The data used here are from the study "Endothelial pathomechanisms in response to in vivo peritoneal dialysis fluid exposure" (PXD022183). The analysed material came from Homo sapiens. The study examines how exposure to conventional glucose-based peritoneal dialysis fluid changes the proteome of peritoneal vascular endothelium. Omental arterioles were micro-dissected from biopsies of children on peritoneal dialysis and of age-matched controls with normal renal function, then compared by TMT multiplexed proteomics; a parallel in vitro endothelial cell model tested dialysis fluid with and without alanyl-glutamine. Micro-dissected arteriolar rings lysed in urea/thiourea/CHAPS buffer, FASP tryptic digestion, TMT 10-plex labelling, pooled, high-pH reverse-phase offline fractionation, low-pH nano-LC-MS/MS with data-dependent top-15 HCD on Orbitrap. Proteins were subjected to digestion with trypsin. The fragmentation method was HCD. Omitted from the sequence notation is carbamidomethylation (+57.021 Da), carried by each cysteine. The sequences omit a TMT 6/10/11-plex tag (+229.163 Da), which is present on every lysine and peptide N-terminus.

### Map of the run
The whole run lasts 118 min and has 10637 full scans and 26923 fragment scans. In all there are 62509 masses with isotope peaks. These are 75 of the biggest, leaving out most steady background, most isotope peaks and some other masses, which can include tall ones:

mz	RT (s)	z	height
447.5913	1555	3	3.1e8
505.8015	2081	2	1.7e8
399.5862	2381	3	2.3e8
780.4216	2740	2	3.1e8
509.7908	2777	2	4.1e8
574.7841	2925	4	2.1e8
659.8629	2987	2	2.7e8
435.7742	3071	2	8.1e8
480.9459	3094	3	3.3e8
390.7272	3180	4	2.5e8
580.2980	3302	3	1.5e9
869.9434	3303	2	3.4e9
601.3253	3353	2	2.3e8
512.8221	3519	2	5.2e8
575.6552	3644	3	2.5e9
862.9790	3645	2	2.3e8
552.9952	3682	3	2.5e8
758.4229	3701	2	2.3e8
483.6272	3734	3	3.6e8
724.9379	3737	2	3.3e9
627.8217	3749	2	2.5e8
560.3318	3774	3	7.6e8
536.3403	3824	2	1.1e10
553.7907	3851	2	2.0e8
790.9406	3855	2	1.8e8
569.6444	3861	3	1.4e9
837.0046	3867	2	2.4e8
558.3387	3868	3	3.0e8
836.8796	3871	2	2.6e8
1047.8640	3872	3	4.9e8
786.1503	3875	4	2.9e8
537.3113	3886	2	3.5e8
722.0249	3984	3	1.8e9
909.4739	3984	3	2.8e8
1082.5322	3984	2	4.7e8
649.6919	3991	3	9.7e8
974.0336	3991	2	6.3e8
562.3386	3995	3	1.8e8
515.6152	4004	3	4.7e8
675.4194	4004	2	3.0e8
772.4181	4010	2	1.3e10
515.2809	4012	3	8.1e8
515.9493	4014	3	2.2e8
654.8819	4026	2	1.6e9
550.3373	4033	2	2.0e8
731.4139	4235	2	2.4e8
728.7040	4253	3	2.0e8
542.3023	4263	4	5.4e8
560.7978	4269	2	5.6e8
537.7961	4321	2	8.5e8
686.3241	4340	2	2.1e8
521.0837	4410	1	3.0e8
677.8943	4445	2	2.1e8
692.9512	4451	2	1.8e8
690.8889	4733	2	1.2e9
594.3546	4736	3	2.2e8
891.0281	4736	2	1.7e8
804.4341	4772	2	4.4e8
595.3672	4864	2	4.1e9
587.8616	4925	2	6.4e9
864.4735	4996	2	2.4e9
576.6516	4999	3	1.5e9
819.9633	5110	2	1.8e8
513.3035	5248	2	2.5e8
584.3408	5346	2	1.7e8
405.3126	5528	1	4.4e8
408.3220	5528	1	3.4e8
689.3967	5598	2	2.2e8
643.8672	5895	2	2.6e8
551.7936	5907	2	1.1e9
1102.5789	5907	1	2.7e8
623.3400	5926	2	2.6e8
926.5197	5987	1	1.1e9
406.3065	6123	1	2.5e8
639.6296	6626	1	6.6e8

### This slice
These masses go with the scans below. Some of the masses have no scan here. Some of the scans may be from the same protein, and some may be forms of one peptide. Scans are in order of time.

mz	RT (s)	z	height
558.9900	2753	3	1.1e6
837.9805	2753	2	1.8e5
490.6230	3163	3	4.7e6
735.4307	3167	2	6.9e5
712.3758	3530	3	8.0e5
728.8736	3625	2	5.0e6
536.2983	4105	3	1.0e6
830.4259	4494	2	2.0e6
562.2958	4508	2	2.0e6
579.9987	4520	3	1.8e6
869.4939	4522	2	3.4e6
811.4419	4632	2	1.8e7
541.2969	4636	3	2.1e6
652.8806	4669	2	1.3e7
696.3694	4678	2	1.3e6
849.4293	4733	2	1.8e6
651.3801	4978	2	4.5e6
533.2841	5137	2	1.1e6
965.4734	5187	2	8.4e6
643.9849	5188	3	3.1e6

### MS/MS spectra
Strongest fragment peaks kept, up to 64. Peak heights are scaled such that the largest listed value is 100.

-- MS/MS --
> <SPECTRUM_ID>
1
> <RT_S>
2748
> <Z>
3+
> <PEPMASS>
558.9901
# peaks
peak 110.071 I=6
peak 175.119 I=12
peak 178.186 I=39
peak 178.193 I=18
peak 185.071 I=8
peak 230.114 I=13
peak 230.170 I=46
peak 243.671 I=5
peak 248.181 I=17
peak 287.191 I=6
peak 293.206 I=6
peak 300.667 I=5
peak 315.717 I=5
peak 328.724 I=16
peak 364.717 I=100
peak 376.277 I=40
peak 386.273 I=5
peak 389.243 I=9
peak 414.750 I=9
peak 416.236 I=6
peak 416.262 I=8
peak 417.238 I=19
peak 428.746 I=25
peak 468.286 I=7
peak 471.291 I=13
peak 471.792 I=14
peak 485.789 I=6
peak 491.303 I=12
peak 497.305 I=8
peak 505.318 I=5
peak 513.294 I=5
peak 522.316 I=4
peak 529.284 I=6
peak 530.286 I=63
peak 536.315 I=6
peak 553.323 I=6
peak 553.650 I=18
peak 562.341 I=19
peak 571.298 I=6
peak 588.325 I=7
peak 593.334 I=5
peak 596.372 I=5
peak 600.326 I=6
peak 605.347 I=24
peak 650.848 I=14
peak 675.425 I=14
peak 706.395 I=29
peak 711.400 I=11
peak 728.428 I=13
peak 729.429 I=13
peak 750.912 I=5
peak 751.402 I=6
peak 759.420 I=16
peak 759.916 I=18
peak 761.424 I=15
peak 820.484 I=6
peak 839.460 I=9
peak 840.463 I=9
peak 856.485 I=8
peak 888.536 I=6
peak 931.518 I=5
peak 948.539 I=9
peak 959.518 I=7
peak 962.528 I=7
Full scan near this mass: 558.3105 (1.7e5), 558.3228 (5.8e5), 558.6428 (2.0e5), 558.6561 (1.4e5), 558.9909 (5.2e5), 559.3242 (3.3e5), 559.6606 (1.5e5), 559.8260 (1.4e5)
Proposed peptide: RQVDQLTNDK 99%
Protein: Vimentin (VIM, P08670)
Interpreted peaks: 230.170 (intact tag) | 364.717 (b4^2+) | 376.277 (y1) | 386.273 (b1) | 428.746 (b5^2+) | 491.303 (y2) | 497.305 (b2-17) | 588.325 (y3-17) | 596.372 (b3-17) | 605.347 (y3) | 706.395 (y4) | 711.400 (b4-17) | 728.428 (b4) | 839.460 (b5-17) | 840.463 (b5-17 isotope) | 856.485 (b5)

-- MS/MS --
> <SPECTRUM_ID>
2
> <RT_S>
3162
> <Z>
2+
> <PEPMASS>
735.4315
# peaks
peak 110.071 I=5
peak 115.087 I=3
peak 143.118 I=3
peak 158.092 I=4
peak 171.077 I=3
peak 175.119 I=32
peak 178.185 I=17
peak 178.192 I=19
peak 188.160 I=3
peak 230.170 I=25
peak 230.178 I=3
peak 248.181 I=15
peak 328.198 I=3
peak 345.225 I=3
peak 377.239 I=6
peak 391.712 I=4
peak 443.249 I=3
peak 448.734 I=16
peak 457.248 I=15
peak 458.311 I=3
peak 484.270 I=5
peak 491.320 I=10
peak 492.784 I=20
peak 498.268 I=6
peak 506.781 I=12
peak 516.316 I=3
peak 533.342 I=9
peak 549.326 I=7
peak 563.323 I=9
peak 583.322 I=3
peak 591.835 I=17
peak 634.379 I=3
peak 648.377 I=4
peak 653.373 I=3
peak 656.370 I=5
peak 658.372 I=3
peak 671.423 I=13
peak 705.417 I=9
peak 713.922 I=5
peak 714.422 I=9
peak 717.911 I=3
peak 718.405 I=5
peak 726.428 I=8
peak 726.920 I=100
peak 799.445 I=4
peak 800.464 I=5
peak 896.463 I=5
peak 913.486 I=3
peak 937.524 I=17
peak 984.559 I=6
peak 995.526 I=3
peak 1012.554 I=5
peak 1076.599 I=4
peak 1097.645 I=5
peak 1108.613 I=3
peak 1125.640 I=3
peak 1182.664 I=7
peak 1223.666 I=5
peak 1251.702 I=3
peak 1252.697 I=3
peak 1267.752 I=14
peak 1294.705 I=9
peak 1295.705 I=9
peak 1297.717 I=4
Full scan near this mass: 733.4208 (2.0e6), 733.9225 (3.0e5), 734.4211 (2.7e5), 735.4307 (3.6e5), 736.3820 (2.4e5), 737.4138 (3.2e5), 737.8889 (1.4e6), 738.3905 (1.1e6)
Proposed peptide: FRHENVIGIR 99%
Protein: Mitogen-activated protein kinase 3 (MAPK3, P27361)
Interpreted peaks: 110.071 (imm H) | 158.092 (y1-17) | 175.119 (y1) | 230.170 (intact tag) | 328.198 (y3-17) | 345.225 (y3) | 377.239 (b1) | 448.734 (b5-17^2+) | 457.248 (b5^2+) | 458.311 (y4) | 498.268 (b6-17^2+) | 506.781 (b6^2+) | 516.316 (b2-17) | 533.342 (b2) | 563.323 (b7^2+) | 583.322 (b8-17^2+) | 591.835 (b8^2+) | 648.377 (b9^2+) | 653.373 (b3-17) | 671.423 (y6) | 726.428 (p-18^2+) | 726.920 (p-17^2+) | 799.445 (b4) | 800.464 (y7) | 896.463 (b5-17) | 913.486 (b5) | 937.524 (y8) | 984.559 (a6) | 995.526 (b6-17) | 1012.554 (b6) | 1076.599 (y9-17) | 1097.645 (a7) | 1108.613 (b7-17) | 1125.640 (b7) | 1182.664 (b8)

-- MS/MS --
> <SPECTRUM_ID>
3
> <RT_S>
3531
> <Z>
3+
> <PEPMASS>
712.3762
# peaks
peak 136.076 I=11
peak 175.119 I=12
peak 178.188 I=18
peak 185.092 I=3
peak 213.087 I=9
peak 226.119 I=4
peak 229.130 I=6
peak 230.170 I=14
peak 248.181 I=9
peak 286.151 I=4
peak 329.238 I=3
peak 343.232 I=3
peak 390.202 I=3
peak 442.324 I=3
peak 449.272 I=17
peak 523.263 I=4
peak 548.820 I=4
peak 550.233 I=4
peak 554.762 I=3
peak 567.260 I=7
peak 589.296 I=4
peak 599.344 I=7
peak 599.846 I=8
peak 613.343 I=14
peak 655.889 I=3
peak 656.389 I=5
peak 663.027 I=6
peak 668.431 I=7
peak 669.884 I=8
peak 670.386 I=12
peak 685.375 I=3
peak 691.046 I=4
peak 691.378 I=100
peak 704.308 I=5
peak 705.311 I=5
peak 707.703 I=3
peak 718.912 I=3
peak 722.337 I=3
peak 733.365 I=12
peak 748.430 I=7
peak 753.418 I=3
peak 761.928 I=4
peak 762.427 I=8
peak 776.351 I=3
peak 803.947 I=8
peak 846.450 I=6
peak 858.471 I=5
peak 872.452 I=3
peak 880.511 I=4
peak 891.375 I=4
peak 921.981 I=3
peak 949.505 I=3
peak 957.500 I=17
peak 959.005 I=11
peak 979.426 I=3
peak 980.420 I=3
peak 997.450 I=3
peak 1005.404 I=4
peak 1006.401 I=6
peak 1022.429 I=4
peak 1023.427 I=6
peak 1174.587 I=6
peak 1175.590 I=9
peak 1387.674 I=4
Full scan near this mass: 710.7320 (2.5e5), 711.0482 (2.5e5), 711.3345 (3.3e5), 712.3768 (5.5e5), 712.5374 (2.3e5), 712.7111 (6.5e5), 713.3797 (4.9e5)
Proposed peptide: VLSRPN[+0.9840]AQELPSM[+15.9949]YQR 90%
Protein: Prohibitin-2 (PHB2, Q99623)
Interpreted peaks: 136.076 (imm Y) | 175.119 (y1) | 230.170 (intact tag) | 286.151 (y2-17) | 329.238 (b1) | 343.232 (b4^2+) | 442.324 (b2) | 449.272 (b6^2+) | 548.820 (b8^2+) | 613.343 (b9^2+) | 668.431 (b4-17) | 669.884 (b10^2+) | 670.386 (b10^2+ isotope) | 691.046 (p-64^3+) | 733.365 (y6-64) | 753.418 (b12-17^2+) | 761.928 (b12^2+) | 846.450 (y7-64) | 880.511 (b6-17) | 1174.587 (y10-64)

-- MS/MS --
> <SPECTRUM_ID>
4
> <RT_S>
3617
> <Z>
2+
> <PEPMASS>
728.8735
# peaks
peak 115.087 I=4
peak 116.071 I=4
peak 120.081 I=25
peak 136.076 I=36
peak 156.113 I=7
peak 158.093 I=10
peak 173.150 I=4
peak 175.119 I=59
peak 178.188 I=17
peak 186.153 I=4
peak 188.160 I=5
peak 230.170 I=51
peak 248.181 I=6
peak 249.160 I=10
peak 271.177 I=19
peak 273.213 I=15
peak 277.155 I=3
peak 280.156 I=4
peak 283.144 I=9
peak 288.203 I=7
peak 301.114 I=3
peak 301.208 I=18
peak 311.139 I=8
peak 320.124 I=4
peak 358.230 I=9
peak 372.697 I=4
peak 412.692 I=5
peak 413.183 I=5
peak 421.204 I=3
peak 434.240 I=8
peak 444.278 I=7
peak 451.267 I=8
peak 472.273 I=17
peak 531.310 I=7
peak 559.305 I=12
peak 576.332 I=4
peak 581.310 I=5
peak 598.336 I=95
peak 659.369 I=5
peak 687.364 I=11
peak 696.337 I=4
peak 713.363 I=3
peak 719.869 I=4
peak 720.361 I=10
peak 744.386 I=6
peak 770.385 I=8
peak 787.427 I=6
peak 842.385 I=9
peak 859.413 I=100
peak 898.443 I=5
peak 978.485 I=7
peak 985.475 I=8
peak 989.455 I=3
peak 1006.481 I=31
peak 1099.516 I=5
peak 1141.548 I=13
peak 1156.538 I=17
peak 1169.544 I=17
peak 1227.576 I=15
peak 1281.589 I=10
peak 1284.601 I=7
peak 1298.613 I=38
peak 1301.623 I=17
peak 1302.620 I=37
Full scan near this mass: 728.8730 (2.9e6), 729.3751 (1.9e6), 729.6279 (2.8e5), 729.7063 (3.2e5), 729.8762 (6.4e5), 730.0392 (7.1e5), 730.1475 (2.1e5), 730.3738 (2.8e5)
Proposed peptide: AGNSQGDFYIR 99%
Protein: EGF-containing fibulin-like extracellular matrix protein 2 (EFEMP2, O95967)
Interpreted peaks: 120.081 (imm F) | 136.076 (imm Y) | 158.093 (y1-17) | 175.119 (y1) | 230.170 (intact tag) | 249.160 (internal YI-28) | 271.177 (y2-17) | 273.213 (a1) | 277.155 (internal YI) | 283.144 (internal FY-28) | 288.203 (y2) | 301.114 (internal QGD) | 301.208 (b1) | 311.139 (internal FY) | 320.124 (internal GDF) | 358.230 (b2) | 434.240 (y3-17) | 444.278 (a3) | 451.267 (y3) | 472.273 (b3) | 531.310 (a4) | 559.305 (b4) | 581.310 (y4-17) | 598.336 (y4) | 659.369 (a5) | 687.364 (b5) | 696.337 (y5-17) | 713.363 (y5) | 719.869 (p-18^2+) | 720.361 (p-17^2+) | 744.386 (b6) | 770.385 (y6) | 842.385 (b7-17) | 859.413 (b7) | 898.443 (y7) | 978.485 (a8) | 985.475 (y8) | 989.455 (b8-17) | 1006.481 (b8) | 1099.516 (y9) | 1141.548 (a9) | 1156.538 (y10) | 1169.544 (b9)

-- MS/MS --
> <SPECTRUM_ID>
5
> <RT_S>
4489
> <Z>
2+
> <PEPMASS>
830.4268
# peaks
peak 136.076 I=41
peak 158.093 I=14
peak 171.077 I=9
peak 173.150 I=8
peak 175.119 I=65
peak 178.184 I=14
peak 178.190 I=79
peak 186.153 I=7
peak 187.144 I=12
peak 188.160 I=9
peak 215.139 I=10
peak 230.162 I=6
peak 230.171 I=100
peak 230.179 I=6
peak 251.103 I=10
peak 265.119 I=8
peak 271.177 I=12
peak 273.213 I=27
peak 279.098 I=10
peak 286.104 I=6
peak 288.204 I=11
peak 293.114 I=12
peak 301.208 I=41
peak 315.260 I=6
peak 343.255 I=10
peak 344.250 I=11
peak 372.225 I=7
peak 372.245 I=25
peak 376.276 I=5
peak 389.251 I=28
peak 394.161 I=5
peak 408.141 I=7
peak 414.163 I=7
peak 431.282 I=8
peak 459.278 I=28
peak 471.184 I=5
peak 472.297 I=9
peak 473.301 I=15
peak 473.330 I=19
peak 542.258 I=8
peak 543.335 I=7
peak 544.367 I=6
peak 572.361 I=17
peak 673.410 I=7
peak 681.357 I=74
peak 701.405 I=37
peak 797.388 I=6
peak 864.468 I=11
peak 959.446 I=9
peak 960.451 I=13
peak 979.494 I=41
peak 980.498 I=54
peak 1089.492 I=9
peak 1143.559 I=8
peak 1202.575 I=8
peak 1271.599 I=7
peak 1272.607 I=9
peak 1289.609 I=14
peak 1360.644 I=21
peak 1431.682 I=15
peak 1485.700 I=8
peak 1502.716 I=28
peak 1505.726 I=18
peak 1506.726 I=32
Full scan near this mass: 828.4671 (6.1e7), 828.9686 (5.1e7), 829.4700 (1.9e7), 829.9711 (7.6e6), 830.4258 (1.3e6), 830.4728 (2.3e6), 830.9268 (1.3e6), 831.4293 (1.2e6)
Proposed peptide: AASLEYDYETIR 99%
Protein: Membrane-bound acylglycerophosphatidylinositol O-acyltransferase MBOAT7 (MBOAT7, Q96N66)
Interpreted peaks: 136.076 (imm Y) | 158.093 (y1-17) | 175.119 (y1) | 187.144 (internal TI-28) | 215.139 (internal TI) | 230.171 (intact tag) | 251.103 (internal YD-28) | 265.119 (internal EY-28) | 271.177 (y2-17) | 273.213 (a1) | 279.098 (internal YD) | 288.204 (y2) | 293.114 (internal EY) | 301.208 (b1) | 344.250 (a2) | 372.225 (y3-17) | 372.245 (b2) | 389.251 (y3) | 394.161 (internal YET) | 408.141 (internal EYD) | 431.282 (a3) | 459.278 (b3) | 544.367 (a4) | 572.361 (b4) | 673.410 (a5) | 681.357 (y5) | 701.405 (b5) | 864.468 (b6) | 959.446 (y7) | 979.494 (b7) | 1271.599 (b9) | 1272.607 (b9 isotope)

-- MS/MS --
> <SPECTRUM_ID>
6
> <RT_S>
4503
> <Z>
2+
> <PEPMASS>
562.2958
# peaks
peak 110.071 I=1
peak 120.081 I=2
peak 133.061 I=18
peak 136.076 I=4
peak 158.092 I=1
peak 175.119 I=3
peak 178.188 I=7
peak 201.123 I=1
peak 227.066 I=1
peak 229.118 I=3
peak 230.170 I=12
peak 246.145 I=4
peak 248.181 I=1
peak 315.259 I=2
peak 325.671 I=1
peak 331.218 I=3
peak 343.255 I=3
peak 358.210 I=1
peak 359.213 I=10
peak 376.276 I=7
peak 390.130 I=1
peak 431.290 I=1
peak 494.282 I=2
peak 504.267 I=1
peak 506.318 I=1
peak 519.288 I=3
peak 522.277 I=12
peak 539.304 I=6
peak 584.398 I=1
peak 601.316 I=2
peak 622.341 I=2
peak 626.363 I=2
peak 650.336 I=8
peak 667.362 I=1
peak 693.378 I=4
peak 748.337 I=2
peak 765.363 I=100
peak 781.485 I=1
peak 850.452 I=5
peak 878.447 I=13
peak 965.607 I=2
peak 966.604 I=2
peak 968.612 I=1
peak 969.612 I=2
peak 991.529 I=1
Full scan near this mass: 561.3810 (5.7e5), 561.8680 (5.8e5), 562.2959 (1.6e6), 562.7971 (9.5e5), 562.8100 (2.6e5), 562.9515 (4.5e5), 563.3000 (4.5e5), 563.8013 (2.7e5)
Proposed peptide: EYQDLLN 99%
Protein: Vimentin (VIM, P08670) (or a close relative)
Interpreted peaks: 133.061 (y1) | 136.076 (imm Y) | 229.118 (y2-17) | 230.170 (intact tag) | 246.145 (y2) | 331.218 (a1) | 359.213 (b1) | 494.282 (a2) | 504.267 (b2-18) | 522.277 (b2) | 622.341 (a3) | 650.336 (b3) | 748.337 (b4-17) | 765.363 (b4) | 850.452 (a5) | 878.447 (b5) | 991.529 (b6)

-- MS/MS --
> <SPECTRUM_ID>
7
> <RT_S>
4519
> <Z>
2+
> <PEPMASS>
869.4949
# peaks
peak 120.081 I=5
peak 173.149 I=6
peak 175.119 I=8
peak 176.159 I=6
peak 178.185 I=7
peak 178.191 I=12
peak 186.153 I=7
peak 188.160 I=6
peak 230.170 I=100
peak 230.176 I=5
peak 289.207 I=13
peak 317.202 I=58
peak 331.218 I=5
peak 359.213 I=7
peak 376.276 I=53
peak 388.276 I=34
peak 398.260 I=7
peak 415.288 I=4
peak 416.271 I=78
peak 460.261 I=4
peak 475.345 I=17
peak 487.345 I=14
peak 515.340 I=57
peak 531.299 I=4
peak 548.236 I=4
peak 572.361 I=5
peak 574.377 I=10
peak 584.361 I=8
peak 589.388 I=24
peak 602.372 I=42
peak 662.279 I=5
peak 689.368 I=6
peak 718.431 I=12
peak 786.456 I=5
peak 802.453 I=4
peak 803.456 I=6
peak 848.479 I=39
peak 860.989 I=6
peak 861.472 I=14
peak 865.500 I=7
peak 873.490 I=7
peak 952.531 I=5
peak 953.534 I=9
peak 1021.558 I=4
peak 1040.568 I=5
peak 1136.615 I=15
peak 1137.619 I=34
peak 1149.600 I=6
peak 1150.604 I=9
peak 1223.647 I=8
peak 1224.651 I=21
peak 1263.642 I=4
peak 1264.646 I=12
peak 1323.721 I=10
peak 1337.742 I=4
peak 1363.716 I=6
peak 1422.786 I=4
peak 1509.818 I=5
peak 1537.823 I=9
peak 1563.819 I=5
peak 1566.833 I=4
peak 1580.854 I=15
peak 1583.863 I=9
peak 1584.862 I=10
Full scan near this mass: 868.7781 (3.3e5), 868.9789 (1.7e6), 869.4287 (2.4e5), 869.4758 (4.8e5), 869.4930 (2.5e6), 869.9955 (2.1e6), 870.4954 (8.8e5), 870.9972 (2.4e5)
Proposed peptide: SVVSPSSFENVK 99%
Protein: Cell division control protein 42 homolog (CDC42, P60953)
Interpreted peaks: 120.081 (imm F) | 230.170 (intact tag) | 289.207 (a1) | 317.202 (b1) | 376.276 (y1) | 388.276 (a2) | 398.260 (b2-18) | 416.271 (b2) | 475.345 (y2) | 487.345 (a3) | 515.340 (b3) | 548.236 (internal PSSFE) | 572.361 (y3-17) | 574.377 (a4) | 584.361 (b4-18) | 589.388 (y3) | 602.372 (b4) | 662.279 (internal PSSFEN) | 718.431 (y4) | 786.456 (b6) | 848.479 (y5-17) | 860.989 (p-17^2+) | 865.500 (y5) | 873.490 (b7) | 952.531 (y6) | 1021.558 (y7-18) | 1136.615 (y8) | 1149.600 (b9) | 1223.647 (y9) | 1263.642 (b10)

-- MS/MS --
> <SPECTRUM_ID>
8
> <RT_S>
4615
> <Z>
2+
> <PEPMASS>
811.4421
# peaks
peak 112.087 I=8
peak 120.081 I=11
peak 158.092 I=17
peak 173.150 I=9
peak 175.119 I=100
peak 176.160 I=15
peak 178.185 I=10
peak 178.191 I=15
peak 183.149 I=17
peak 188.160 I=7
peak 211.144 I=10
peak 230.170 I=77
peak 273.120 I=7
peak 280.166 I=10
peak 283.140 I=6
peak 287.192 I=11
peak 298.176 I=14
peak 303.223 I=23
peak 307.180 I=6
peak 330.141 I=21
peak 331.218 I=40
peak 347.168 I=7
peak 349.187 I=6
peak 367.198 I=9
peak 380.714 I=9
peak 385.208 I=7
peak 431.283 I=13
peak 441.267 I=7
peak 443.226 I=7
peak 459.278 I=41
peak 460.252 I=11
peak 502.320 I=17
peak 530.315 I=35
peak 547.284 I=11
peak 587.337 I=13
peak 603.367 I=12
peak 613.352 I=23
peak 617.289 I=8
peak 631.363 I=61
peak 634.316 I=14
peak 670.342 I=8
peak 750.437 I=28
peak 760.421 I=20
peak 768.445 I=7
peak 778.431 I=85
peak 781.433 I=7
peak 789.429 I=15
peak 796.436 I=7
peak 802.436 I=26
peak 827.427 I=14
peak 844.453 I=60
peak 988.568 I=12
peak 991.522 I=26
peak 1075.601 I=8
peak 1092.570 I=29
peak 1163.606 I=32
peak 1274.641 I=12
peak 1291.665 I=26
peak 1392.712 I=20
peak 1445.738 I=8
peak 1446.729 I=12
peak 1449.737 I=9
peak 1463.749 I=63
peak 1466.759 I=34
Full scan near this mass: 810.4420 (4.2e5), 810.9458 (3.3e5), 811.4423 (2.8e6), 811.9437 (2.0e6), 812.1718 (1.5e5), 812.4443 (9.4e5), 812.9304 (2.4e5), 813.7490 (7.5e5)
Proposed peptide: TQATFPISSLGDR 99%
Protein: Protein 4.2 (EPB42, P16452)
Interpreted peaks: 112.087 (imm R-17) | 120.081 (imm F) | 158.092 (y1-17) | 175.119 (y1) | 183.149 (internal PI-28) | 211.144 (internal PI) | 230.170 (intact tag) | 273.120 (y2-17) | 280.166 (internal PIS-18) | 298.176 (internal PIS) | 303.223 (a1) | 330.141 (y3-17) | 331.218 (b1) | 347.168 (y3) | 385.208 (internal PISS) | 431.283 (a2) | 441.267 (b2-18) | 443.226 (y4-17) | 459.278 (b2) | 460.252 (y4) | 502.320 (a3) | 530.315 (b3) | 547.284 (y5) | 603.367 (a4) | 613.352 (b4-18) | 617.289 (y6-17) | 631.363 (b4) | 634.316 (y6) | 750.437 (a5) | 760.421 (b5-18) | 778.431 (b5) | 802.436 (p-18^2+) | 827.427 (y8-17) | 844.453 (y8) | 988.568 (b7) | 991.522 (y9) | 1075.601 (b8) | 1092.570 (y10) | 1163.606 (y11) | 1274.641 (y12-17) | 1291.665 (y12)

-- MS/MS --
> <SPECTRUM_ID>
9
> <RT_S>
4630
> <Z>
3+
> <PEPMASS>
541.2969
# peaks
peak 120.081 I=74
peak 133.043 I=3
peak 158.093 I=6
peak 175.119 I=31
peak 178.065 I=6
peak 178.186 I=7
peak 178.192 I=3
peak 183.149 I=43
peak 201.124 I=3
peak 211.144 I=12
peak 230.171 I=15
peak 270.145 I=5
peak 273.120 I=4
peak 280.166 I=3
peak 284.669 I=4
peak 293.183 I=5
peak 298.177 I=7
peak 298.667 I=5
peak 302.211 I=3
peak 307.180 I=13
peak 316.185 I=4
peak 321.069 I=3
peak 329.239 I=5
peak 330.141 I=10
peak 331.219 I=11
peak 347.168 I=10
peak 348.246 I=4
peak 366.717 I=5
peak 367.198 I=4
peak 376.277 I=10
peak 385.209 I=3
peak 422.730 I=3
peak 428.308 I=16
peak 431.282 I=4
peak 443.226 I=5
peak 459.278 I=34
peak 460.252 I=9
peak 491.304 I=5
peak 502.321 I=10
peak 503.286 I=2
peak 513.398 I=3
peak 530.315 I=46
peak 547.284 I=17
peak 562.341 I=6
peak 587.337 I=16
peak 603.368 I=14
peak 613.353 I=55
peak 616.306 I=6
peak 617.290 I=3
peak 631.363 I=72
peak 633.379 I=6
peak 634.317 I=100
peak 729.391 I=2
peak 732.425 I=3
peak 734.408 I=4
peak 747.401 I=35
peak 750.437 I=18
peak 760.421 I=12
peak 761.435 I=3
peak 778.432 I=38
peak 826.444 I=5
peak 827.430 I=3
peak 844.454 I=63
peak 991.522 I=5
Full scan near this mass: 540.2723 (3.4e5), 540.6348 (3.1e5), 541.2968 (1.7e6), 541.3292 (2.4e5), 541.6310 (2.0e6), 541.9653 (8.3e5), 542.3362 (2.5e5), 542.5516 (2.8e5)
Same neutral mass as scan 8, in a different charge state and at about the same time. Recurring here: scan 8's b5, y1, y3, y4, y5, y6, y8 and y9.
Proposed peptide: TQATFPISSLGDR 99%
Protein: Protein 4.2 (EPB42, P16452)
Interpreted peaks: 120.081 (imm F) | 158.093 (y1-17) | 175.119 (y1) | 183.149 (internal PI-28) | 201.124 (internal IS) | 211.144 (internal PI) | 230.171 (intact tag) | 273.120 (y2-17) | 280.166 (internal PIS-18) | 298.177 (internal PIS) | 330.141 (y3-17) | 331.219 (b1) | 347.168 (y3) | 385.209 (internal PISS) | 422.730 (y8^2+) | 431.282 (a2) | 443.226 (y4-17) | 459.278 (b2) | 460.252 (y4) | 502.321 (a3) | 530.315 (b3) | 547.284 (y5) | 603.368 (a4) | 613.353 (b4-18) | 616.306 (y6-18) | 617.290 (y6-17) | 631.363 (b4) | 634.317 (y6) | 729.391 (y7-18) | 747.401 (y7) | 750.437 (a5) | 760.421 (b5-18) | 778.432 (b5) | 826.444 (y8-18) | 827.430 (y8-17) | 844.454 (y8) | 991.522 (y9)

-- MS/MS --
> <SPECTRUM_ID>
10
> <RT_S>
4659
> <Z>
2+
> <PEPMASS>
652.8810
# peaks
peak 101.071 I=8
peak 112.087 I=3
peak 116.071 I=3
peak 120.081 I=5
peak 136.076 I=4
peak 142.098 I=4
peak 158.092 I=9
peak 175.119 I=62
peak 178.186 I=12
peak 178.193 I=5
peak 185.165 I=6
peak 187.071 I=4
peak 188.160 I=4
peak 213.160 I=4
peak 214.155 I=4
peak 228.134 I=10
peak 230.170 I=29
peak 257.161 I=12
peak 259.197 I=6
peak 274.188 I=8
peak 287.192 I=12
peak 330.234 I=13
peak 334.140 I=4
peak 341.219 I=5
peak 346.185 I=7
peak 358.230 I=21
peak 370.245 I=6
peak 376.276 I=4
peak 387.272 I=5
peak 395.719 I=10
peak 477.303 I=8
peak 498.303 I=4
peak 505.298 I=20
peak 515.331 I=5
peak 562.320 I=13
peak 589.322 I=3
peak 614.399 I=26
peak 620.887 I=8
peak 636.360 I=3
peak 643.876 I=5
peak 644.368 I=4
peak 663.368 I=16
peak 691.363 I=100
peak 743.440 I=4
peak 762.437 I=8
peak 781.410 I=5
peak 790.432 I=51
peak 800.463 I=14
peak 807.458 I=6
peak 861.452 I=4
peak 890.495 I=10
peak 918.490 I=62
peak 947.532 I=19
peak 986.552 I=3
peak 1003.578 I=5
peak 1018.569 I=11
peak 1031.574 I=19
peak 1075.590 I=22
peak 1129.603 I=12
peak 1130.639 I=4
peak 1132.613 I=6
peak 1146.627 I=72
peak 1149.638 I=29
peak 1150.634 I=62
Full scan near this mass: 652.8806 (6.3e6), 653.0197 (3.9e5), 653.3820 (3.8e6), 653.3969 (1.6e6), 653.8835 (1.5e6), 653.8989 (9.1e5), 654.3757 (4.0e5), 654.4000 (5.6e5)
Proposed peptide: GAFGEVQLVR 99%
Protein: Rho-associated protein kinase 2 (ROCK2, O75116) (or a close relative)
Interpreted peaks: 101.071 (imm Q) | 112.087 (imm R-17) | 120.081 (imm F) | 158.092 (y1-17) | 175.119 (y1) | 185.165 (internal LV-28) | 187.071 (internal GE) | 213.160 (internal LV) | 228.134 (internal VQ) | 230.170 (intact tag) | 257.161 (y2-17) | 259.197 (a1) | 274.188 (y2) | 287.192 (b1) | 330.234 (a2) | 334.140 (internal FGE) | 341.219 (internal VQL) | 358.230 (b2) | 370.245 (y3-17) | 387.272 (y3) | 477.303 (a3) | 498.303 (y4-17) | 505.298 (b3) | 515.331 (y4) | 562.320 (b4) | 614.399 (y5) | 643.876 (p-18^2+) | 644.368 (p-17^2+) | 663.368 (a5) | 691.363 (b5) | 743.440 (y6) | 762.437 (a6) | 790.432 (b6) | 800.463 (y7) | 890.495 (a7) | 918.490 (b7) | 947.532 (y8) | 1003.578 (a8) | 1018.569 (y9) | 1031.574 (b8) | 1130.639 (b9)

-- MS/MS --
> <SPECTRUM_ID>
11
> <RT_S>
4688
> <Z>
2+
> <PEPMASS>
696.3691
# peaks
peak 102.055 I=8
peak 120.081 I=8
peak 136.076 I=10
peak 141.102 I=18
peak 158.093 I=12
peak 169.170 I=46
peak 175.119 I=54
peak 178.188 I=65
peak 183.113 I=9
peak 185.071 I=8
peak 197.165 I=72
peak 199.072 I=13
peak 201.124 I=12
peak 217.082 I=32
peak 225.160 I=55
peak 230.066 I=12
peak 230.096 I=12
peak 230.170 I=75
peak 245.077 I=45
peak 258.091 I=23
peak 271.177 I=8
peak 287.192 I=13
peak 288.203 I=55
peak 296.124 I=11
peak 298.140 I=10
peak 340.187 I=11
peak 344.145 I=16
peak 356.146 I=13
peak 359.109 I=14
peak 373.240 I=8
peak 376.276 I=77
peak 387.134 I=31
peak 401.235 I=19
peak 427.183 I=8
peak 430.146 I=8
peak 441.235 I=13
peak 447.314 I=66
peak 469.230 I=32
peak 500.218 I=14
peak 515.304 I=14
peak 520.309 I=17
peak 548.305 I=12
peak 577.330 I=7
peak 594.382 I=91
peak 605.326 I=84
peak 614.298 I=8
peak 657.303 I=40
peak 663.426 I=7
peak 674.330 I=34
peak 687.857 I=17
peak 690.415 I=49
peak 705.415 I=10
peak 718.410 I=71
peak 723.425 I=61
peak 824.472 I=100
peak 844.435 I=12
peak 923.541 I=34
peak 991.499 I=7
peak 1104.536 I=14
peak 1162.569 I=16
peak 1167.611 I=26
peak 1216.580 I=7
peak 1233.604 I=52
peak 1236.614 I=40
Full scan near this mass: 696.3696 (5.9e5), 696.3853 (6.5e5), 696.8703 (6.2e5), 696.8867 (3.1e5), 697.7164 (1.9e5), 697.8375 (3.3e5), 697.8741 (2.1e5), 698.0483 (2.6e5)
Proposed peptide: GNFGIPCELR 99%
Protein: Bifunctional phosphoribosylaminoimidazole carboxylase/phosphoribosylaminoimidazole succinocarboxamide synthetase (PAICS, P22234)
Interpreted peaks: 102.055 (imm E) | 120.081 (imm F) | 158.093 (y1-17) | 175.119 (y1) | 230.170 (intact tag) | 271.177 (y2-17) | 287.192 (b1) | 288.203 (y2) | 373.240 (a2) | 387.134 (internal PCE) | 401.235 (b2) | 500.218 (internal IPCE) | 520.309 (a3) | 548.305 (b3) | 577.330 (a4) | 605.326 (b4) | 657.303 (y5-17) | 674.330 (y5) | 687.857 (p-17^2+) | 690.415 (a5) | 718.410 (b5) | 844.435 (y7) | 991.499 (y8) | 1104.536 (b8)

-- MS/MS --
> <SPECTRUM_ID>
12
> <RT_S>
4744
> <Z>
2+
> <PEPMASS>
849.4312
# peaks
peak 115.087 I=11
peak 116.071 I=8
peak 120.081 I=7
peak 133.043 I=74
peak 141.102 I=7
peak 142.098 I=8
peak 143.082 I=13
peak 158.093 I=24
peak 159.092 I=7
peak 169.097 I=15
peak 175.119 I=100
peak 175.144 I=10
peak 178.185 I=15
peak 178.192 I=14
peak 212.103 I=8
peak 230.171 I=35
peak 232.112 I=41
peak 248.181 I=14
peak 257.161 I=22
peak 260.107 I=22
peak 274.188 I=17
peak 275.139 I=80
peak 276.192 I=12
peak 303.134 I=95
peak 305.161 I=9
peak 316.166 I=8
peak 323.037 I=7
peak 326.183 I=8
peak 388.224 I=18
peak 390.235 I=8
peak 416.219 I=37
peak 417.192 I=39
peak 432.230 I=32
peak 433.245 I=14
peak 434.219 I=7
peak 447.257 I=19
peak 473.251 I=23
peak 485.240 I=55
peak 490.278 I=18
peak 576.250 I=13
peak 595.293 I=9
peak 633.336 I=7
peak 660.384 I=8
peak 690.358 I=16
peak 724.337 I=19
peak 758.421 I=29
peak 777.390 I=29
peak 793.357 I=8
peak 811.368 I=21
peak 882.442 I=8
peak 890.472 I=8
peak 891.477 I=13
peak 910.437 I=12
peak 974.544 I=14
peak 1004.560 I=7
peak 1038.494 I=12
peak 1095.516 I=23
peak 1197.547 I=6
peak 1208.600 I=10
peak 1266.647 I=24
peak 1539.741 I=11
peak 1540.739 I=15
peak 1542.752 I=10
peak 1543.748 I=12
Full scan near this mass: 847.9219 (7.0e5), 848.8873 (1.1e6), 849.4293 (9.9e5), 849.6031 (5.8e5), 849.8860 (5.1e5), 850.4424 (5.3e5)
Proposed peptide: SDYESVQGLPAFR 90%
Protein: Lysosome membrane protein 2 (SCARB2, Q14108)
Interpreted peaks: 120.081 (imm F) | 158.093 (y1-17) | 175.119 (y1) | 230.171 (intact tag) | 305.161 (y2-17) | 316.166 (internal PAF) | 432.230 (b2) | 473.251 (y4-17) | 490.278 (y4) | 595.293 (b3) | 660.384 (y6) | 724.337 (b4) | 793.357 (b5-18) | 811.368 (b5) | 882.442 (a6) | 910.437 (b6) | 974.544 (y9) | 1038.494 (b7) | 1095.516 (b8) | 1208.600 (b9) | 1266.647 (y11)

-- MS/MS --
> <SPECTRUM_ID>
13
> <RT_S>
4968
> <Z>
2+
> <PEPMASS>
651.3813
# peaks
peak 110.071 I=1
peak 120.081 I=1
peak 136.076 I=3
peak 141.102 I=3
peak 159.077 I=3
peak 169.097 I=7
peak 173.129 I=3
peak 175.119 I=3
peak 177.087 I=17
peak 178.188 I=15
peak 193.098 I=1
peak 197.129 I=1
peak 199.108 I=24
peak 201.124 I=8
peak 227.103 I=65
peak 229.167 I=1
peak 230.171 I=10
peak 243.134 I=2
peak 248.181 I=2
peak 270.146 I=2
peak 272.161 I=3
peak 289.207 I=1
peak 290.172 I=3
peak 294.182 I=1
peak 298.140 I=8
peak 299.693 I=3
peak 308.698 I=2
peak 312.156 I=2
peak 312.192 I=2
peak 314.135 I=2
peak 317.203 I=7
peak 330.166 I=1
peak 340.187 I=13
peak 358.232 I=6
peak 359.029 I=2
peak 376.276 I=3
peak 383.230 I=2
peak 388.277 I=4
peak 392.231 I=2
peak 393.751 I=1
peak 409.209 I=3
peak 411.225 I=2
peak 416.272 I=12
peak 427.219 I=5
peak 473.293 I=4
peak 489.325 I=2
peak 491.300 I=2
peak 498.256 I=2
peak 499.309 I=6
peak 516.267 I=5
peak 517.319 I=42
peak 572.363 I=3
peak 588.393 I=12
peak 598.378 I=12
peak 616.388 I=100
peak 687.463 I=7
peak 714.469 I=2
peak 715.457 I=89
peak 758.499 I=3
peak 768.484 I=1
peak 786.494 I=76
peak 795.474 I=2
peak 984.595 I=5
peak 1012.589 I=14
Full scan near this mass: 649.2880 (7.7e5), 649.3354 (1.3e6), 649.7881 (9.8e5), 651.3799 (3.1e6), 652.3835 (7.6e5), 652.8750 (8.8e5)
Proposed peptide: SVTVVAPELSA 99%
Protein: Protein 4.2 (EPB42, P16452)
Interpreted peaks: 141.102 (internal AP-28) | 159.077 (y2-18) | 169.097 (internal AP) | 173.129 (internal VT-28) | 177.087 (y2) | 199.108 (internal PE-28) | 201.124 (internal VT) | 227.103 (internal PE) | 230.171 (intact tag) | 243.134 (internal EL) | 272.161 (y3-18) | 289.207 (a1) | 290.172 (y3) | 298.140 (internal APE) | 312.156 (internal ELS-18) | 317.203 (b1) | 330.166 (internal ELS) | 340.187 (internal PEL) | 388.277 (a2) | 411.225 (internal APEL) | 416.272 (b2) | 427.219 (internal PELS) | 489.325 (a3) | 498.256 (y5-18) | 499.309 (b3-18) | 516.267 (y5) | 517.319 (b3) | 588.393 (a4) | 598.378 (b4-18) | 616.388 (b4) | 687.463 (a5) | 715.457 (b5) | 758.499 (a6) | 768.484 (b6-18) | 786.494 (b6) | 984.595 (a8) | 1012.589 (b8)

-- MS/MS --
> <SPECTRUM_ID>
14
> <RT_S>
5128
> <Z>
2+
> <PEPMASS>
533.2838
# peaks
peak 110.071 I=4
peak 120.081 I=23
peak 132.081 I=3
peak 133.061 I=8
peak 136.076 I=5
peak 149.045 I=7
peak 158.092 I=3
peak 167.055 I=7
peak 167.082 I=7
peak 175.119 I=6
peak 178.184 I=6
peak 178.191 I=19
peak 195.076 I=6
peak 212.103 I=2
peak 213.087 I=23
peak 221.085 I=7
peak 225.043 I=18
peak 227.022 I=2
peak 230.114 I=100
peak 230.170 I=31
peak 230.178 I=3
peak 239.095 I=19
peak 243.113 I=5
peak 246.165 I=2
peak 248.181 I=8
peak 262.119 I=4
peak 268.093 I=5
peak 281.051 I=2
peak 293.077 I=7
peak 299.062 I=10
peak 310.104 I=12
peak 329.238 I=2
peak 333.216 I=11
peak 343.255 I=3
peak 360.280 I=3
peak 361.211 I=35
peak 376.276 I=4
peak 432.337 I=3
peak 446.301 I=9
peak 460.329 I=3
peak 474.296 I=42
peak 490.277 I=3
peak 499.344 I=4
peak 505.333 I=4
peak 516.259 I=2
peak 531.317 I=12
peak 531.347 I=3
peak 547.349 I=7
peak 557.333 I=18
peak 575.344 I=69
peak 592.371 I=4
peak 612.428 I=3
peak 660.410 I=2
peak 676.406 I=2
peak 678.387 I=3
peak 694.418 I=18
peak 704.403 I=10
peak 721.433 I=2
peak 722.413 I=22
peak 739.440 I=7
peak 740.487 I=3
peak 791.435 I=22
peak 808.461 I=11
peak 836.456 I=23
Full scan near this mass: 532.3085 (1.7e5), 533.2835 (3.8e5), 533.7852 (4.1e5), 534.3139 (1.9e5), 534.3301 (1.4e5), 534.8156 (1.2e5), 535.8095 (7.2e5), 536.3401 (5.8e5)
Proposed peptide: MLTFNPN 98%
Protein: Mitogen-activated protein kinase 3 (MAPK3, P27361)
Interpreted peaks: 120.081 (imm F) | 133.061 (y1) | 212.103 (y2-18) | 213.087 (y2-17) | 230.114 (y2) | 230.170 (intact tag) | 262.119 (internal FN) | 333.216 (a1) | 361.211 (b1) | 446.301 (a2) | 474.296 (b2) | 547.349 (a3) | 557.333 (b3-18) | 575.344 (b3) | 694.418 (a4) | 704.403 (b4-18) | 722.413 (b4) | 808.461 (a5) | 836.456 (b5)

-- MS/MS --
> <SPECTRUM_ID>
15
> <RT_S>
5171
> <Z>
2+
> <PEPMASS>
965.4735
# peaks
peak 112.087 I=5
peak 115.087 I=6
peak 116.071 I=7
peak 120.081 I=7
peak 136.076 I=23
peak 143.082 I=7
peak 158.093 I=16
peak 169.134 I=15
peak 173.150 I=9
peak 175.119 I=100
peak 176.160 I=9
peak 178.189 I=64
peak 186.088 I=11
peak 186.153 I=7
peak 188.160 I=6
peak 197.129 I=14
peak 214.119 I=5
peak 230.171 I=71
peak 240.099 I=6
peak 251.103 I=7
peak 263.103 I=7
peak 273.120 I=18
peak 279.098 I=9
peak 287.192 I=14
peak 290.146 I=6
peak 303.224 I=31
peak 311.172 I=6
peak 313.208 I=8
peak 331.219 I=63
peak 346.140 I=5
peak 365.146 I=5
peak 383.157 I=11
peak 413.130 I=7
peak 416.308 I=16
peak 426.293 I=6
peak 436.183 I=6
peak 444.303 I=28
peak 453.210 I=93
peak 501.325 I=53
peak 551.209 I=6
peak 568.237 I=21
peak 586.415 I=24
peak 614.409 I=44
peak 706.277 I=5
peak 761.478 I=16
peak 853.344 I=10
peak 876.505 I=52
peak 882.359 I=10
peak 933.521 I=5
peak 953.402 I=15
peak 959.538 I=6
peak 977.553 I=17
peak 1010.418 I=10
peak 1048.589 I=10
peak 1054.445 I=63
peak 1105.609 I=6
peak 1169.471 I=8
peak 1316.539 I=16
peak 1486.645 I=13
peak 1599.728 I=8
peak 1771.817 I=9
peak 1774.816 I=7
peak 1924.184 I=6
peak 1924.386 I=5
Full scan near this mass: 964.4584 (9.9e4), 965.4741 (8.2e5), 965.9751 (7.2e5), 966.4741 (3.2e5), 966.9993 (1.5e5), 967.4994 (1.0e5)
Proposed peptide: TLGLFDTAGQEDYDR 99%
Protein: Cell division control protein 42 homolog (CDC42, P60953)
Interpreted peaks: 112.087 (imm R-17) | 120.081 (imm F) | 136.076 (imm Y) | 158.093 (y1-17) | 175.119 (y1) | 186.088 (internal GQ) | 230.171 (intact tag) | 251.103 (internal DY-28) | 263.103 (internal FD) | 273.120 (y2-17) | 279.098 (internal DY) | 290.146 (y2) | 303.224 (a1) | 331.219 (b1) | 416.308 (a2) | 426.293 (b2-18) | 436.183 (y3-17) | 444.303 (b2) | 453.210 (y3) | 501.325 (b3) | 551.209 (y4-17) | 568.237 (y4) | 586.415 (a4) | 614.409 (b4) | 761.478 (b5) | 876.505 (b6) | 882.359 (y7) | 953.402 (y8) | 959.538 (b7-18) | 977.553 (b7) | 1048.589 (b8) | 1054.445 (y9) | 1105.609 (b9) | 1169.471 (y10) | 1316.539 (y11) | 1486.645 (y13) | 1599.728 (y14)

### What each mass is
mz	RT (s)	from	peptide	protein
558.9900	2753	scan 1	RQVDQLTNDK	VIM
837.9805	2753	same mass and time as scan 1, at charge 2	RQVDQLTNDK	VIM
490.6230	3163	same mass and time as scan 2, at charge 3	FRHENVIGIR	MAPK3
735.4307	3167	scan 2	FRHENVIGIR	MAPK3
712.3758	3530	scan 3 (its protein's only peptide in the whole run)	VLSRPN[+0.9840]AQELPSM[+15.9949]YQR	PHB2 (rests on one peptide)
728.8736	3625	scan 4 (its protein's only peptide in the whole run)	AGNSQGDFYIR	EFEMP2 (rests on one peptide)
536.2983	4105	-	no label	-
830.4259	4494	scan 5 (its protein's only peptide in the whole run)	AASLEYDYETIR	MBOAT7 (rests on one peptide)
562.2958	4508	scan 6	EYQDLLN	VIM (or a close relative)
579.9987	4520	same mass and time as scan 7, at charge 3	SVVSPSSFENVK	CDC42
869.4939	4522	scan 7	SVVSPSSFENVK	CDC42
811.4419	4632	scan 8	TQATFPISSLGDR	EPB42
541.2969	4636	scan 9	TQATFPISSLGDR	EPB42
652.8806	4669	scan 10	GAFGEVQLVR	ROCK2 (or a close relative)
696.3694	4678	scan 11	GNFGIPCELR	PAICS
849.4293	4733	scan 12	SDYESVQGLPAFR	SCARB2
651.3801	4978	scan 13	SVTVVAPELSA	EPB42
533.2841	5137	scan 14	MLTFNPN	MAPK3
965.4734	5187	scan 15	TLGLFDTAGQEDYDR	CDC42
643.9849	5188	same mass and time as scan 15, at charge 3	TLGLFDTAGQEDYDR	CDC42

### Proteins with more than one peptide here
- Scans 1 and 6: 2 peptides of Vimentin (VIM, P08670). These scans cover residues 159-168 and 382-388 of its 466 residues. 1 of the peptides could also come from a close relative.
- Scans 2 and 14: 2 peptides of Mitogen-activated protein kinase 3 (MAPK3, P27361). These scans cover residues 95-104 and 310-316 of its 379 residues.
- Scans 7 and 15: 2 peptides of Cell division control protein 42 homolog (CDC42, P60953). These scans cover residues 52-66 and 83-94 of its 191 residues.
- Scans 8, 9 and 13: 2 peptides of Protein 4.2 (EPB42, P16452). These scans cover residues 75-87 and 681-691 of its 691 residues.